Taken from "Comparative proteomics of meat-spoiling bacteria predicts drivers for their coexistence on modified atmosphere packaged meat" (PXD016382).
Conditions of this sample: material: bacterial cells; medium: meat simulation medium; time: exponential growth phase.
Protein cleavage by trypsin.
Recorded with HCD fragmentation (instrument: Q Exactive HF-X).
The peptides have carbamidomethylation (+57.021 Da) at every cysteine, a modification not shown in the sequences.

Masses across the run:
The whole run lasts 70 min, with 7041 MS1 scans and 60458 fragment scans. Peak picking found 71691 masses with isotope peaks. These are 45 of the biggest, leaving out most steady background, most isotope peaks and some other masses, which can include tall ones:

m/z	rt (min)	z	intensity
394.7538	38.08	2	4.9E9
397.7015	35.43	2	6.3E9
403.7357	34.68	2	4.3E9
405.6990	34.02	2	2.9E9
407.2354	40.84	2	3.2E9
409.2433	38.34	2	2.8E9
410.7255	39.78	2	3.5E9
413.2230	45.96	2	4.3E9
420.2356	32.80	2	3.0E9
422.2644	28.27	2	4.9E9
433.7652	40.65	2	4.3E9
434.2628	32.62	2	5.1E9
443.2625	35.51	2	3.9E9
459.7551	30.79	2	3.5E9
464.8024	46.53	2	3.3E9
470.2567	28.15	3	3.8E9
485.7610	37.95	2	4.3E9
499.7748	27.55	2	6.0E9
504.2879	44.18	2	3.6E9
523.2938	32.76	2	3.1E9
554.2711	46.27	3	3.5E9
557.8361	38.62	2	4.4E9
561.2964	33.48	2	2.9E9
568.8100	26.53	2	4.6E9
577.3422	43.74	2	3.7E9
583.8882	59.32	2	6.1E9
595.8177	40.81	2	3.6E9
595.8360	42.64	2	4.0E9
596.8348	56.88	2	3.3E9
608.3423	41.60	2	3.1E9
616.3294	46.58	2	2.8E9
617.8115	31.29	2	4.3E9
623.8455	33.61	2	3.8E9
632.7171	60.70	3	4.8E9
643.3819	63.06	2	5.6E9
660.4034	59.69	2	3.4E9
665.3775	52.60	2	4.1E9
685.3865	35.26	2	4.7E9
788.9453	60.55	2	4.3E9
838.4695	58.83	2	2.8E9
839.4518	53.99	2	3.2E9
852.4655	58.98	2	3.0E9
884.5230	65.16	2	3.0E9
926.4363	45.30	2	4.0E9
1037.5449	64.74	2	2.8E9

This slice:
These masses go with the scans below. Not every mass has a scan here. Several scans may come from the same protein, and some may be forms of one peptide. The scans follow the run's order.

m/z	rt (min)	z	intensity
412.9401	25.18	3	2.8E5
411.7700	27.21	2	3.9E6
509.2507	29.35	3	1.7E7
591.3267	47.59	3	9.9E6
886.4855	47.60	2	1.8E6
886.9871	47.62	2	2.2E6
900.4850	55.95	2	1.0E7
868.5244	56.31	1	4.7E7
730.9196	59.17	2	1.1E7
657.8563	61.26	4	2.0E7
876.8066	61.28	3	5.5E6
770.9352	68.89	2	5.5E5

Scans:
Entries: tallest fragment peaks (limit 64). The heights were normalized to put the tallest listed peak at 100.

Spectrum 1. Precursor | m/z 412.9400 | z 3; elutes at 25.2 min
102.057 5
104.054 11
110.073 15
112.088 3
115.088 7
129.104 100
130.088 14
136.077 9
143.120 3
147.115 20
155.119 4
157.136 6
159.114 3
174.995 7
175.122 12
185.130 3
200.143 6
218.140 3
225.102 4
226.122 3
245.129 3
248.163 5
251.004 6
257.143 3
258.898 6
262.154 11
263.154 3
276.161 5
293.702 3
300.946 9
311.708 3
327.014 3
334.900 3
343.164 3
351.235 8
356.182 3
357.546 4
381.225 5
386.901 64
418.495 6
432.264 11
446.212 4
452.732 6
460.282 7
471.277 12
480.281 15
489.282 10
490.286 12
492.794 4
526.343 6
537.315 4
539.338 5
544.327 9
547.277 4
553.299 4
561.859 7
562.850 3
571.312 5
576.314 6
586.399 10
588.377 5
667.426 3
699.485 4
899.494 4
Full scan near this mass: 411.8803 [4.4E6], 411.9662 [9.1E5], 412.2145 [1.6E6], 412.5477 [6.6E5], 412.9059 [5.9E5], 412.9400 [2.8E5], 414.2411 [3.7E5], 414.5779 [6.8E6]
Suggested sequence: LASHKLPIKTK as its M+1 isotope, 99%
From: Large ribosomal subunit protein uL16 (rplP, A0A1D2KCY3)
Peak assignments:
102.057 5 n/a
104.054 11 n/a
110.073 15 imm(H)
112.088 3 n/a
115.088 7 n/a
129.104 100 y1-H2O
130.088 14 y1-NH3
136.077 9 n/a
143.120 3 n/a
147.115 20 y1
155.119 4 n/a
157.136 6 a2
159.114 3 n/a
174.995 7 n/a
175.122 12 n/a
185.130 3 b2
200.143 6 n/a
218.140 3 n/a
225.102 4 n/a
226.122 3 n/a
245.129 3 n/a
248.163 5 y2
251.004 6 n/a
257.143 3 n/a
258.898 6 n/a
262.154 11 n/a
263.154 3 n/a
276.161 5 n/a
293.702 3 y5²⁺
300.946 9 n/a
311.708 3 n/a
327.014 3 n/a
334.900 3 n/a
343.164 3 n/a
351.235 8 n/a
356.182 3 n/a
357.546 4 n/a
381.225 5 n/a
386.901 64 n/a
418.495 6 n/a
432.264 11 n/a
446.212 4 n/a
452.732 6 n/a
460.282 7 n/a
471.277 12 n/a
480.281 15 n/a
489.282 10 n/a
490.286 12 n/a
492.794 4 n/a
526.343 6 y9²⁺
537.315 4 b5
539.338 5 n/a
544.327 9 n/a
547.277 4 n/a
553.299 4 n/a
561.859 7 y10²⁺
562.850 3 n/a
571.312 5 n/a
576.314 6 n/a
586.399 10 y5
588.377 5 n/a
667.426 3 n/a
699.485 4 y6
899.494 4 n/a

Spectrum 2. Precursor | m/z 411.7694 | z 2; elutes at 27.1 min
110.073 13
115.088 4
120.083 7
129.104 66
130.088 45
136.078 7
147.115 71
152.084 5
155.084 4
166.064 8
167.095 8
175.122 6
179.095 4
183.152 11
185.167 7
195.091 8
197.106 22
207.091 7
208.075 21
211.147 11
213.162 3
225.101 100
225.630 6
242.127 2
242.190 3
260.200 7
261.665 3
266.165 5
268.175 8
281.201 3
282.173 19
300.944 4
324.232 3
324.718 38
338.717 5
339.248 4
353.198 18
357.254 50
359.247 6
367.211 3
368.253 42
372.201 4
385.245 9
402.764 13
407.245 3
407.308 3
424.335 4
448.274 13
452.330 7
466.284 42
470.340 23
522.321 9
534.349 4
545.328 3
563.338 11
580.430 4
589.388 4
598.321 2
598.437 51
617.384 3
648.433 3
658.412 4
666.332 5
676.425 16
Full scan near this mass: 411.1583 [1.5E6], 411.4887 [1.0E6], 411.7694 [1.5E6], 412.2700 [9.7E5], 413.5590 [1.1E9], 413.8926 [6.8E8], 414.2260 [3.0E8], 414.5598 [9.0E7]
Suggested sequence: SHKLPIK, 99%
From: Large ribosomal subunit protein uL16 (rplP, A0A1D2KCY3)
Peak assignments:
110.073 13 imm(H)
115.088 4 n/a
120.083 7 n/a
129.104 66 y1-H2O
130.088 45 y1-NH3
136.078 7 n/a
147.115 71 y1
152.084 5 n/a
155.084 4 n/a
166.064 8 n/a
167.095 8 n/a
175.122 6 n/a
179.095 4 n/a
183.152 11 internal-LP-CO
185.167 7 n/a
195.091 8 n/a
197.106 22 a2
207.091 7 b2-H2O
208.075 21 n/a
211.147 11 internal-LP
213.162 3 n/a
225.101 100 b2
225.630 6 n/a
242.127 2 n/a
242.190 3 y2-H2O
260.200 7 y2
261.665 3 n/a
266.165 5 internal-HK
268.175 8 n/a
281.201 3 n/a
282.173 19 b5²⁺
300.944 4 n/a
324.232 3 internal-LPI
324.718 38 n/a
338.717 5 b6²⁺
339.248 4 n/a
353.198 18 b3
357.254 50 y3
359.247 6 n/a
367.211 3 n/a
368.253 42 y6²⁺
372.201 4 n/a
385.245 9 n/a
402.764 13 precursor-H2O²⁺
407.245 3 n/a
407.308 3 n/a
424.335 4 n/a
448.274 13 b4-H2O
452.330 7 y4-H2O
466.284 42 b4
470.340 23 y4
522.321 9 n/a
534.349 4 n/a
545.328 3 b5-H2O
563.338 11 b5
580.430 4 n/a
589.388 4 n/a
598.321 2 n/a
598.437 51 y5
617.384 3 n/a
648.433 3 n/a
658.412 4 b6-H2O
666.332 5 n/a
676.425 16 b6

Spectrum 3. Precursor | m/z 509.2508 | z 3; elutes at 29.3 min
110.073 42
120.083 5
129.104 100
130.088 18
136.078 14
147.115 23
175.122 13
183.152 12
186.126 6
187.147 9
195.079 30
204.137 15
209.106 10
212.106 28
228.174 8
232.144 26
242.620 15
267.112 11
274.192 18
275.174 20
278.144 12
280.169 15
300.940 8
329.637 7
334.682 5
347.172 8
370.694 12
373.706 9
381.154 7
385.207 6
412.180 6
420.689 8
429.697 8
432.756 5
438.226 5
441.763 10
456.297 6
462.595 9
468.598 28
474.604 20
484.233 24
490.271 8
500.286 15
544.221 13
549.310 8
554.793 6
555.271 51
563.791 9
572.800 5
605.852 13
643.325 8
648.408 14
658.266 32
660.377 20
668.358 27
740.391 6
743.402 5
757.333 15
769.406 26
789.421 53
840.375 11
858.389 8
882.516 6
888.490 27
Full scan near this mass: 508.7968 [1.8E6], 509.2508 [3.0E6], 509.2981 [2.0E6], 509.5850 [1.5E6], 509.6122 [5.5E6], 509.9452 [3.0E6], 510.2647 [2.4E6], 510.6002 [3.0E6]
Suggested sequence: HENYNVTIAHDGR, 99%
From: DNA-binding response regulator (ykoG, A0A1D2KQA7)
Peak assignments:
110.073 42 imm(H)
120.083 5 n/a
129.104 100 n/a
130.088 18 n/a
136.078 14 imm(Y)
147.115 23 n/a
175.122 13 y1
183.152 12 n/a
186.126 6 n/a
187.147 9 n/a
195.079 30 n/a
204.137 15 n/a
209.106 10 n/a
212.106 28 n/a
228.174 8 n/a
232.144 26 y2
242.620 15 y4²⁺
267.112 11 b2
274.192 18 n/a
275.174 20 n/a
278.144 12 n/a
280.169 15 n/a
300.940 8 n/a
329.637 7 b5²⁺
334.682 5 y6²⁺
347.172 8 y3
370.694 12 n/a
373.706 9 n/a
381.154 7 b3
385.207 6 y7²⁺
412.180 6 n/a
420.689 8 b7-H2O²⁺
429.697 8 b7²⁺
432.756 5 n/a
438.226 5 n/a
441.763 10 n/a
456.297 6 n/a
462.595 9 n/a
468.598 28 n/a
474.604 20 n/a
484.233 24 y4
490.271 8 n/a
500.286 15 n/a
544.221 13 b4
549.310 8 n/a
554.793 6 n/a
555.271 51 y5
563.791 9 n/a
572.800 5 n/a
605.852 13 n/a
643.325 8 n/a
648.408 14 n/a
658.266 32 b5
660.377 20 n/a
668.358 27 y6
740.391 6 n/a
743.402 5 n/a
757.333 15 b6
769.406 26 y7
789.421 53 n/a
840.375 11 b7-H2O
858.389 8 b7
882.516 6 n/a
888.490 27 n/a

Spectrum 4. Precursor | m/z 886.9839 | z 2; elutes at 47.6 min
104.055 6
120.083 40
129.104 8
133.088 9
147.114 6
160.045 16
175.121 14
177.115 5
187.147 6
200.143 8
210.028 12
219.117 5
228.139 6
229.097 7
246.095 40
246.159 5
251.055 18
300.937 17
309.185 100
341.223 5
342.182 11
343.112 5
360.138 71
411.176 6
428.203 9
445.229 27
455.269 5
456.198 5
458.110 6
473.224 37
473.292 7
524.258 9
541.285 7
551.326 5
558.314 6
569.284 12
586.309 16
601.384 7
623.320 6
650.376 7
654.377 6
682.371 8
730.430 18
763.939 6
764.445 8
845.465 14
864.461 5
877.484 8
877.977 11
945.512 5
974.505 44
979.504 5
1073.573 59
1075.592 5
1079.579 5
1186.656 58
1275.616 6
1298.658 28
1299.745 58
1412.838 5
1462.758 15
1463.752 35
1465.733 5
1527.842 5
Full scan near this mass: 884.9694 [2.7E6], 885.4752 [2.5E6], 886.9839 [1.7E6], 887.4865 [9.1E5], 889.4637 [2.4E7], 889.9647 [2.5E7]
Suggested sequence: MNNILLVEDEKNLAR as its M+1 isotope, 99%
From: DNA-binding response regulator (ykoG, A0A1D2KQA7)
Peak assignments:
104.055 6 imm(M)
120.083 40 n/a
129.104 8 n/a
133.088 9 n/a
147.114 6 n/a
160.045 16 n/a
175.121 14 y1
177.115 5 n/a
187.147 6 n/a
200.143 8 internal-NI-CO
210.028 12 n/a
219.117 5 n/a
228.139 6 internal-NI
229.097 7 internal-NN
246.095 40 b2
246.159 5 y2
251.055 18 n/a
300.937 17 n/a
309.185 100 n/a
341.223 5 internal-NIL
342.182 11 internal-NNI
343.112 5 b3-NH3
360.138 71 b3
411.176 6 n/a
428.203 9 n/a
445.229 27 a4
455.269 5 internal-NNIL
456.198 5 b4-NH3
458.110 6 n/a
473.224 37 b4
473.292 7 y4
524.258 9 n/a
541.285 7 n/a
551.326 5 n/a
558.314 6 a5
569.284 12 b5-NH3
586.309 16 b5
601.384 7 y5
623.320 6 n/a
650.376 7 y11²⁺
654.377 6 n/a
682.371 8 b6-NH3
730.430 18 y6
763.939 6 y13²⁺
764.445 8 y13²⁺+i
845.465 14 y7
864.461 5 n/a
877.484 8 precursor-H2O²⁺
877.977 11 precursor-NH3²⁺
945.512 5 n/a
974.505 44 y8
979.504 5 n/a
1073.573 59 y9
1075.592 5 n/a
1079.579 5 n/a
1186.656 58 y10
1275.616 6 n/a
1298.658 28 n/a
1299.745 58 y11
1412.838 5 y12
1462.758 15 n/a
1463.752 35 n/a
1465.733 5 n/a
1527.842 5 n/a

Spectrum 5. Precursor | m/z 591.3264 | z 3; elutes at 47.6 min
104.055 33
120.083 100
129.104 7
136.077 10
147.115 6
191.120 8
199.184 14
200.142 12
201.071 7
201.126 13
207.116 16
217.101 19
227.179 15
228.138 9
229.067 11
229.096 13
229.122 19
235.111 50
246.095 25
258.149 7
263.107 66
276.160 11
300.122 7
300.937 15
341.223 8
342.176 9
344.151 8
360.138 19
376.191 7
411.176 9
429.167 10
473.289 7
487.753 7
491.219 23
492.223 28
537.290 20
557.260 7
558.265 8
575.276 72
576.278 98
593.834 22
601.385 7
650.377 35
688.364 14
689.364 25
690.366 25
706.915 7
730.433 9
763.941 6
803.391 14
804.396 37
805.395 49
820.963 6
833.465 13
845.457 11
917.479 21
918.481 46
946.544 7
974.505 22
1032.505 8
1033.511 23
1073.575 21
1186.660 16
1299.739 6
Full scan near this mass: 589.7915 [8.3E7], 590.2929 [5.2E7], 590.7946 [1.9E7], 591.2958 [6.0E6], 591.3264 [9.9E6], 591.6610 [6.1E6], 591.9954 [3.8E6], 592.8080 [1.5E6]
Suggested sequence: MNNILLVEDEKNLAR, 99%
From: DNA-binding response regulator (ykoG, A0A1D2KQA7)
Peak assignments:
104.055 33 imm(M)
120.083 100 n/a
129.104 7 n/a
136.077 10 n/a
147.115 6 n/a
191.120 8 n/a
199.184 14 n/a
200.142 12 n/a
201.071 7 n/a
201.126 13 n/a
207.116 16 n/a
217.101 19 n/a
227.179 15 n/a
228.138 9 n/a
229.067 11 b2-NH3
229.096 13 n/a
229.122 19 n/a
235.111 50 n/a
246.095 25 b2
258.149 7 n/a
263.107 66 n/a
276.160 11 n/a
300.122 7 n/a
300.937 15 n/a
341.223 8 internal-NIL
342.176 9 n/a
344.151 8 internal-VED
360.138 19 b3
376.191 7 n/a
411.176 9 n/a
429.167 10 n/a
473.289 7 y4
487.753 7 y8²⁺
491.219 23 n/a
492.223 28 n/a
537.290 20 y9²⁺
557.260 7 n/a
558.265 8 n/a
575.276 72 n/a
576.278 98 n/a
593.834 22 y10²⁺
601.385 7 y5
650.377 35 y11²⁺
688.364 14 n/a
689.364 25 n/a
690.366 25 n/a
706.915 7 y12²⁺
730.433 9 y6
763.941 6 y13²⁺
803.391 14 n/a
804.396 37 n/a
805.395 49 n/a
820.963 6 y14²⁺
833.465 13 n/a
845.457 11 y7
917.479 21 n/a
918.481 46 n/a
946.544 7 n/a
974.505 22 y8
1032.505 8 n/a
1033.511 23 n/a
1073.575 21 y9
1186.660 16 y10
1299.739 6 y11
Looks chimeric with: FDIDIPSDEK/2 at m/z 589.79, with y1 147.115, b2 263.107, y2 276.160, b3 376.191, b4 491.219, y5 575.276, y6 688.364, y7 803.391

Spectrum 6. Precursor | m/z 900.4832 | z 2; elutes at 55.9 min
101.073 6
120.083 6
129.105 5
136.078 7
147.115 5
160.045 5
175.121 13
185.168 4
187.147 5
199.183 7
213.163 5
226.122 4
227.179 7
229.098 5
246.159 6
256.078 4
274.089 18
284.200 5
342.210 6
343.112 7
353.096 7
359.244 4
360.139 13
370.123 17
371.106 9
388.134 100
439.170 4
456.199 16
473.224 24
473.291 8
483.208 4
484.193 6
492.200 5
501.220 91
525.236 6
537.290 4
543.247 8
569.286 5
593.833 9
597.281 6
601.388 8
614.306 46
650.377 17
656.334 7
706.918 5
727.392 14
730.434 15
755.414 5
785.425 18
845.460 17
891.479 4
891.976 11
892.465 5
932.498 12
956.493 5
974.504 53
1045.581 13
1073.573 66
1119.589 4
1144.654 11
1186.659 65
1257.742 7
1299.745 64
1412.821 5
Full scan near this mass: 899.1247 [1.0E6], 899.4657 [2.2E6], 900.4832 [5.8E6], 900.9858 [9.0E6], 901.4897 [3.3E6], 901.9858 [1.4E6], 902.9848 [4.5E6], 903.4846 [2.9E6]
Relative to scan 5, this peptide measures about 27.99 Da heavier. Recurring here: scan 5's y8, y9, y9²⁺, y10, y10²⁺, y11, y11²⁺ and y12²⁺. Shifted by that mass: that scan's b2 to 274.089, b3 to 388.134.
Suggested sequence: [+27.9949]-MNNILLVEDEKNLAR, 80%
From: DNA-binding response regulator (ykoG, A0A1D2KQA7), if the peptide is right
Peak assignments:
101.073 6 n/a
120.083 6 n/a
129.105 5 n/a
136.078 7 n/a
147.115 5 n/a
160.045 5 b1
175.121 13 y1
185.168 4 internal-LV-CO
187.147 5 n/a
199.183 7 internal-IL-CO
213.163 5 internal-LV
226.122 4 n/a
227.179 7 internal-IL
229.098 5 internal-NN
246.159 6 y2
256.078 4 b2-H2O
274.089 18 b2
284.200 5 n/a
342.210 6 internal-LVE
343.112 7 n/a
353.096 7 n/a
359.244 4 y3
360.139 13 a3
370.123 17 b3-H2O
371.106 9 b3-NH3
388.134 100 b3
439.170 4 n/a
456.199 16 n/a
473.224 24 a4
473.291 8 y4
483.208 4 b4-H2O
484.193 6 b4-NH3
492.200 5 n/a
501.220 91 b4
525.236 6 n/a
537.290 4 y9²⁺
543.247 8 n/a
569.286 5 n/a
593.833 9 y10²⁺
597.281 6 b5-NH3
601.388 8 y5
614.306 46 b5
650.377 17 y11²⁺
656.334 7 n/a
706.918 5 y12²⁺
727.392 14 b6
730.434 15 y6
755.414 5 n/a
785.425 18 n/a
845.460 17 y7
891.479 4 precursor-H2O²⁺
891.976 11 precursor-NH3²⁺
892.465 5 n/a
932.498 12 n/a
956.493 5 y8-H2O
974.504 53 y8
1045.581 13 n/a
1073.573 66 y9
1119.589 4 n/a
1144.654 11 n/a
1186.659 65 y10
1257.742 7 n/a
1299.745 64 y11
1412.821 5 y12

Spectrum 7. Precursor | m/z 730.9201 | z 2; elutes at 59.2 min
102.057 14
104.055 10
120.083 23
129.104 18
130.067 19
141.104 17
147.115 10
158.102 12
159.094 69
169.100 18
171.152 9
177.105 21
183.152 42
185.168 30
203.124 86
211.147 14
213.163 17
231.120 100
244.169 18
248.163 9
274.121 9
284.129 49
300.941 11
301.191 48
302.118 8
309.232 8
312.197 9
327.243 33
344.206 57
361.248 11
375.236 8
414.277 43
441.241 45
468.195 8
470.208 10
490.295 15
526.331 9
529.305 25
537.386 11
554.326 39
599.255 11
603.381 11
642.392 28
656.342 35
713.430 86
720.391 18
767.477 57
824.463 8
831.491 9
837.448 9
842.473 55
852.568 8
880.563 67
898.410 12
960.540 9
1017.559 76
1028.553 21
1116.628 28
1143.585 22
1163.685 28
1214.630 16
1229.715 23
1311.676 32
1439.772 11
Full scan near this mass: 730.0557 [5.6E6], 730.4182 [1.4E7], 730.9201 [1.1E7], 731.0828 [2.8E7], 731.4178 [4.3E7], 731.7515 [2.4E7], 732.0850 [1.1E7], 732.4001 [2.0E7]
Suggested sequence: MVLVGEEVIELTK as its M+1 isotope, 99%
From: DNA-binding response regulator (ykoG, A0A1D2KQA7)
Peak assignments:
102.057 14 imm(E)
104.055 10 imm(M)
120.083 23 n/a
129.104 18 y1-H2O
130.067 19 n/a
141.104 17 n/a
147.115 10 y1
158.102 12 n/a
159.094 69 n/a
169.100 18 n/a
171.152 9 n/a
177.105 21 n/a
183.152 42 n/a
185.168 30 n/a
203.124 86 a2
211.147 14 n/a
213.163 17 n/a
231.120 100 b2
244.169 18 n/a
248.163 9 y2
274.121 9 n/a
284.129 49 n/a
300.941 11 n/a
301.191 48 n/a
302.118 8 n/a
309.232 8 n/a
312.197 9 n/a
327.243 33 n/a
344.206 57 b3
361.248 11 y3
375.236 8 n/a
414.277 43 n/a
441.241 45 n/a
468.195 8 n/a
470.208 10 n/a
490.295 15 y4
526.331 9 n/a
529.305 25 n/a
537.386 11 n/a
554.326 39 n/a
599.255 11 n/a
603.381 11 y5
642.392 28 n/a
656.342 35 n/a
713.430 86 n/a
720.391 18 n/a
767.477 57 n/a
824.463 8 n/a
831.491 9 y7
837.448 9 n/a
842.473 55 n/a
852.568 8 n/a
880.563 67 n/a
898.410 12 n/a
960.540 9 y8
1017.559 76 y9
1028.553 21 n/a
1116.628 28 y10
1143.585 22 n/a
1163.685 28 n/a
1214.630 16 n/a
1229.715 23 y11
1311.676 32 n/a
1439.772 11 n/a

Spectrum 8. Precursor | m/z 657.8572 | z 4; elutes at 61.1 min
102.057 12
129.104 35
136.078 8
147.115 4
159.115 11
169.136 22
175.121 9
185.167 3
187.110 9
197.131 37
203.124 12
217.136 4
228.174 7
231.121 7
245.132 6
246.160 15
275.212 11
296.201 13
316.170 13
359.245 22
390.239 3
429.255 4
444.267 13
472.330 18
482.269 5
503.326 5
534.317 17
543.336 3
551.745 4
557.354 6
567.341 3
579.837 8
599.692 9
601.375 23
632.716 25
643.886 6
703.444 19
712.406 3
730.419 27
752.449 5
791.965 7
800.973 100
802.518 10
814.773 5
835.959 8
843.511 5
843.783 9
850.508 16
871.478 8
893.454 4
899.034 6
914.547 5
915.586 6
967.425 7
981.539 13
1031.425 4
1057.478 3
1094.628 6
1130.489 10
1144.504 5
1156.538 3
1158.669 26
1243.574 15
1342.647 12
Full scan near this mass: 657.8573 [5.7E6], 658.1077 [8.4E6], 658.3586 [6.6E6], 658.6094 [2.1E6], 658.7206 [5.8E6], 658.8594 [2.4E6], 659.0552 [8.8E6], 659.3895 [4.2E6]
Suggested sequence: VSGLDHGADDYIVKPFAIEELLAR, 99%
From: DNA-binding response regulator (ykoG, A0A1D2KQA7)
Peak assignments:
102.057 12 imm(E)
129.104 35 n/a
136.078 8 imm(Y)
147.115 4 n/a
159.115 11 a2
169.136 22 n/a
175.121 9 y1
185.167 3 n/a
187.110 9 b2
197.131 37 n/a
203.124 12 n/a
217.136 4 n/a
228.174 7 n/a
231.121 7 n/a
245.132 6 n/a
246.160 15 y2
275.212 11 n/a
296.201 13 n/a
316.170 13 internal-PFA
359.245 22 y3
390.239 3 n/a
429.255 4 internal-PFAI
444.267 13 internal-KPFA
472.330 18 y4
482.269 5 n/a
503.326 5 n/a
534.317 17 n/a
543.336 3 n/a
551.745 4 n/a
557.354 6 n/a
567.341 3 n/a
579.837 8 y10²⁺
599.692 9 n/a
601.375 23 y5
632.716 25 n/a
643.886 6 y11²⁺
703.444 19 n/a
712.406 3 y6-H2O
730.419 27 y6
752.449 5 n/a
791.965 7 n/a
800.973 100 n/a
802.518 10 n/a
814.773 5 y22³⁺
835.959 8 n/a
843.511 5 y7
843.783 9 y23³⁺
850.508 16 n/a
871.478 8 n/a
893.454 4 b17²⁺
899.034 6 n/a
914.547 5 y8
915.586 6 n/a
967.425 7 b10
981.539 13 n/a
1031.425 4 n/a
1057.478 3 n/a
1094.628 6 n/a
1130.489 10 b11
1144.504 5 n/a
1156.538 3 n/a
1158.669 26 y10
1243.574 15 b12
1342.647 12 b13

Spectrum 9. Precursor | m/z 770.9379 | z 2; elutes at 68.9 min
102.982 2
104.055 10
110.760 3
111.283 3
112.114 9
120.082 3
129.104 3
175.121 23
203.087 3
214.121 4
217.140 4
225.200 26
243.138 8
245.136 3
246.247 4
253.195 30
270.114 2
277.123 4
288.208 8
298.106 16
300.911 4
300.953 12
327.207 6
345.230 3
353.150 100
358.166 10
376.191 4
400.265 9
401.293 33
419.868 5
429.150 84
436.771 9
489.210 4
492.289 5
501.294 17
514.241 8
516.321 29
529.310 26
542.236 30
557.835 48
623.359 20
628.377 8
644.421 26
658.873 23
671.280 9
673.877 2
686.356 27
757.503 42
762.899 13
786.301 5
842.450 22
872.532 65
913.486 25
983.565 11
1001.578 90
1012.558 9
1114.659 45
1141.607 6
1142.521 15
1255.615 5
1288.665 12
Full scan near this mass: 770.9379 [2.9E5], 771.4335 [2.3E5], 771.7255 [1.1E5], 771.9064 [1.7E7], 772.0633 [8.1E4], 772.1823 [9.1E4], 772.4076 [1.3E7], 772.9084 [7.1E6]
Suggested sequence: [+26.0157]-ILFEVAGVPEDVAR, 85%
From: Large ribosomal subunit protein uL16 (rplP, A0A1D2KCY3)
Peak assignments:
102.982 2 n/a
104.055 10 n/a
110.760 3 n/a
111.283 3 n/a
112.114 9 a1
120.082 3 imm(F)
129.104 3 n/a
175.121 23 y1
203.087 3 n/a
214.121 4 n/a
217.140 4 n/a
225.200 26 a2
243.138 8 n/a
245.136 3 n/a
246.247 4 n/a
253.195 30 b2
270.114 2 n/a
277.123 4 n/a
288.208 8 n/a
298.106 16 n/a
300.911 4 n/a
300.953 12 n/a
327.207 6 internal-VAGV
345.230 3 y3
353.150 100 n/a
358.166 10 n/a
376.191 4 internal-FEV
400.265 9 b3
401.293 33 n/a
419.868 5 n/a
429.150 84 n/a
436.771 9 n/a
489.210 4 n/a
492.289 5 n/a
501.294 17 n/a
514.241 8 n/a
516.321 29 n/a
529.310 26 b4
542.236 30 n/a
557.835 48 n/a
623.359 20 n/a
628.377 8 b5
644.421 26 n/a
658.873 23 n/a
671.280 9 n/a
673.877 2 n/a
686.356 27 y6
757.503 42 n/a
762.899 13 n/a
786.301 5 n/a
842.450 22 y8
872.532 65 n/a
913.486 25 y9
983.565 11 n/a
1001.578 90 n/a
1012.558 9 y10
1114.659 45 n/a
1141.607 6 y11
1142.521 15 n/a
1255.615 5 n/a
1288.665 12 y12

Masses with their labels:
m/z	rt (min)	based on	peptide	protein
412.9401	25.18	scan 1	LASHKLPIKTK as its M+1 isotope	rplP
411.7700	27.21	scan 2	SHKLPIK	rplP
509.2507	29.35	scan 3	HENYNVTIAHDGR	ykoG
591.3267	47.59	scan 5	MNNILLVEDEKNLAR	ykoG
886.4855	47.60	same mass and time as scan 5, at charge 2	MNNILLVEDEKNLAR	ykoG
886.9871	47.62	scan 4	MNNILLVEDEKNLAR as its M+1 isotope	ykoG
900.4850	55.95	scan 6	[+27.9949]-MNNILLVEDEKNLAR (uncertain)	ykoG, if the peptide is right
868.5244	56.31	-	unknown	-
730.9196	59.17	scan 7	MVLVGEEVIELTK as its M+1 isotope	ykoG
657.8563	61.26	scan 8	VSGLDHGADDYIVKPFAIEELLAR	ykoG
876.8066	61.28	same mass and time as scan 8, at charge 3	VSGLDHGADDYIVKPFAIEELLAR	ykoG
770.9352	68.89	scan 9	[+26.0157]-ILFEVAGVPEDVAR	rplP

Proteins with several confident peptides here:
- Scans 1, 2 and 9: 3 peptides of Large ribosomal subunit protein uL16 (rplP, A0A1D2KCY3). These scans cover residues 102-115 and 120-130 of its 144 residues.
- Scans 3, 4, 5, 7 and 8: 4 peptides of DNA-binding response regulator (ykoG, A0A1D2KQA7). These scans cover residues 1-15, 23-35, 89-112 and 145-157 of its 227 residues. Scan 6 may belong here too.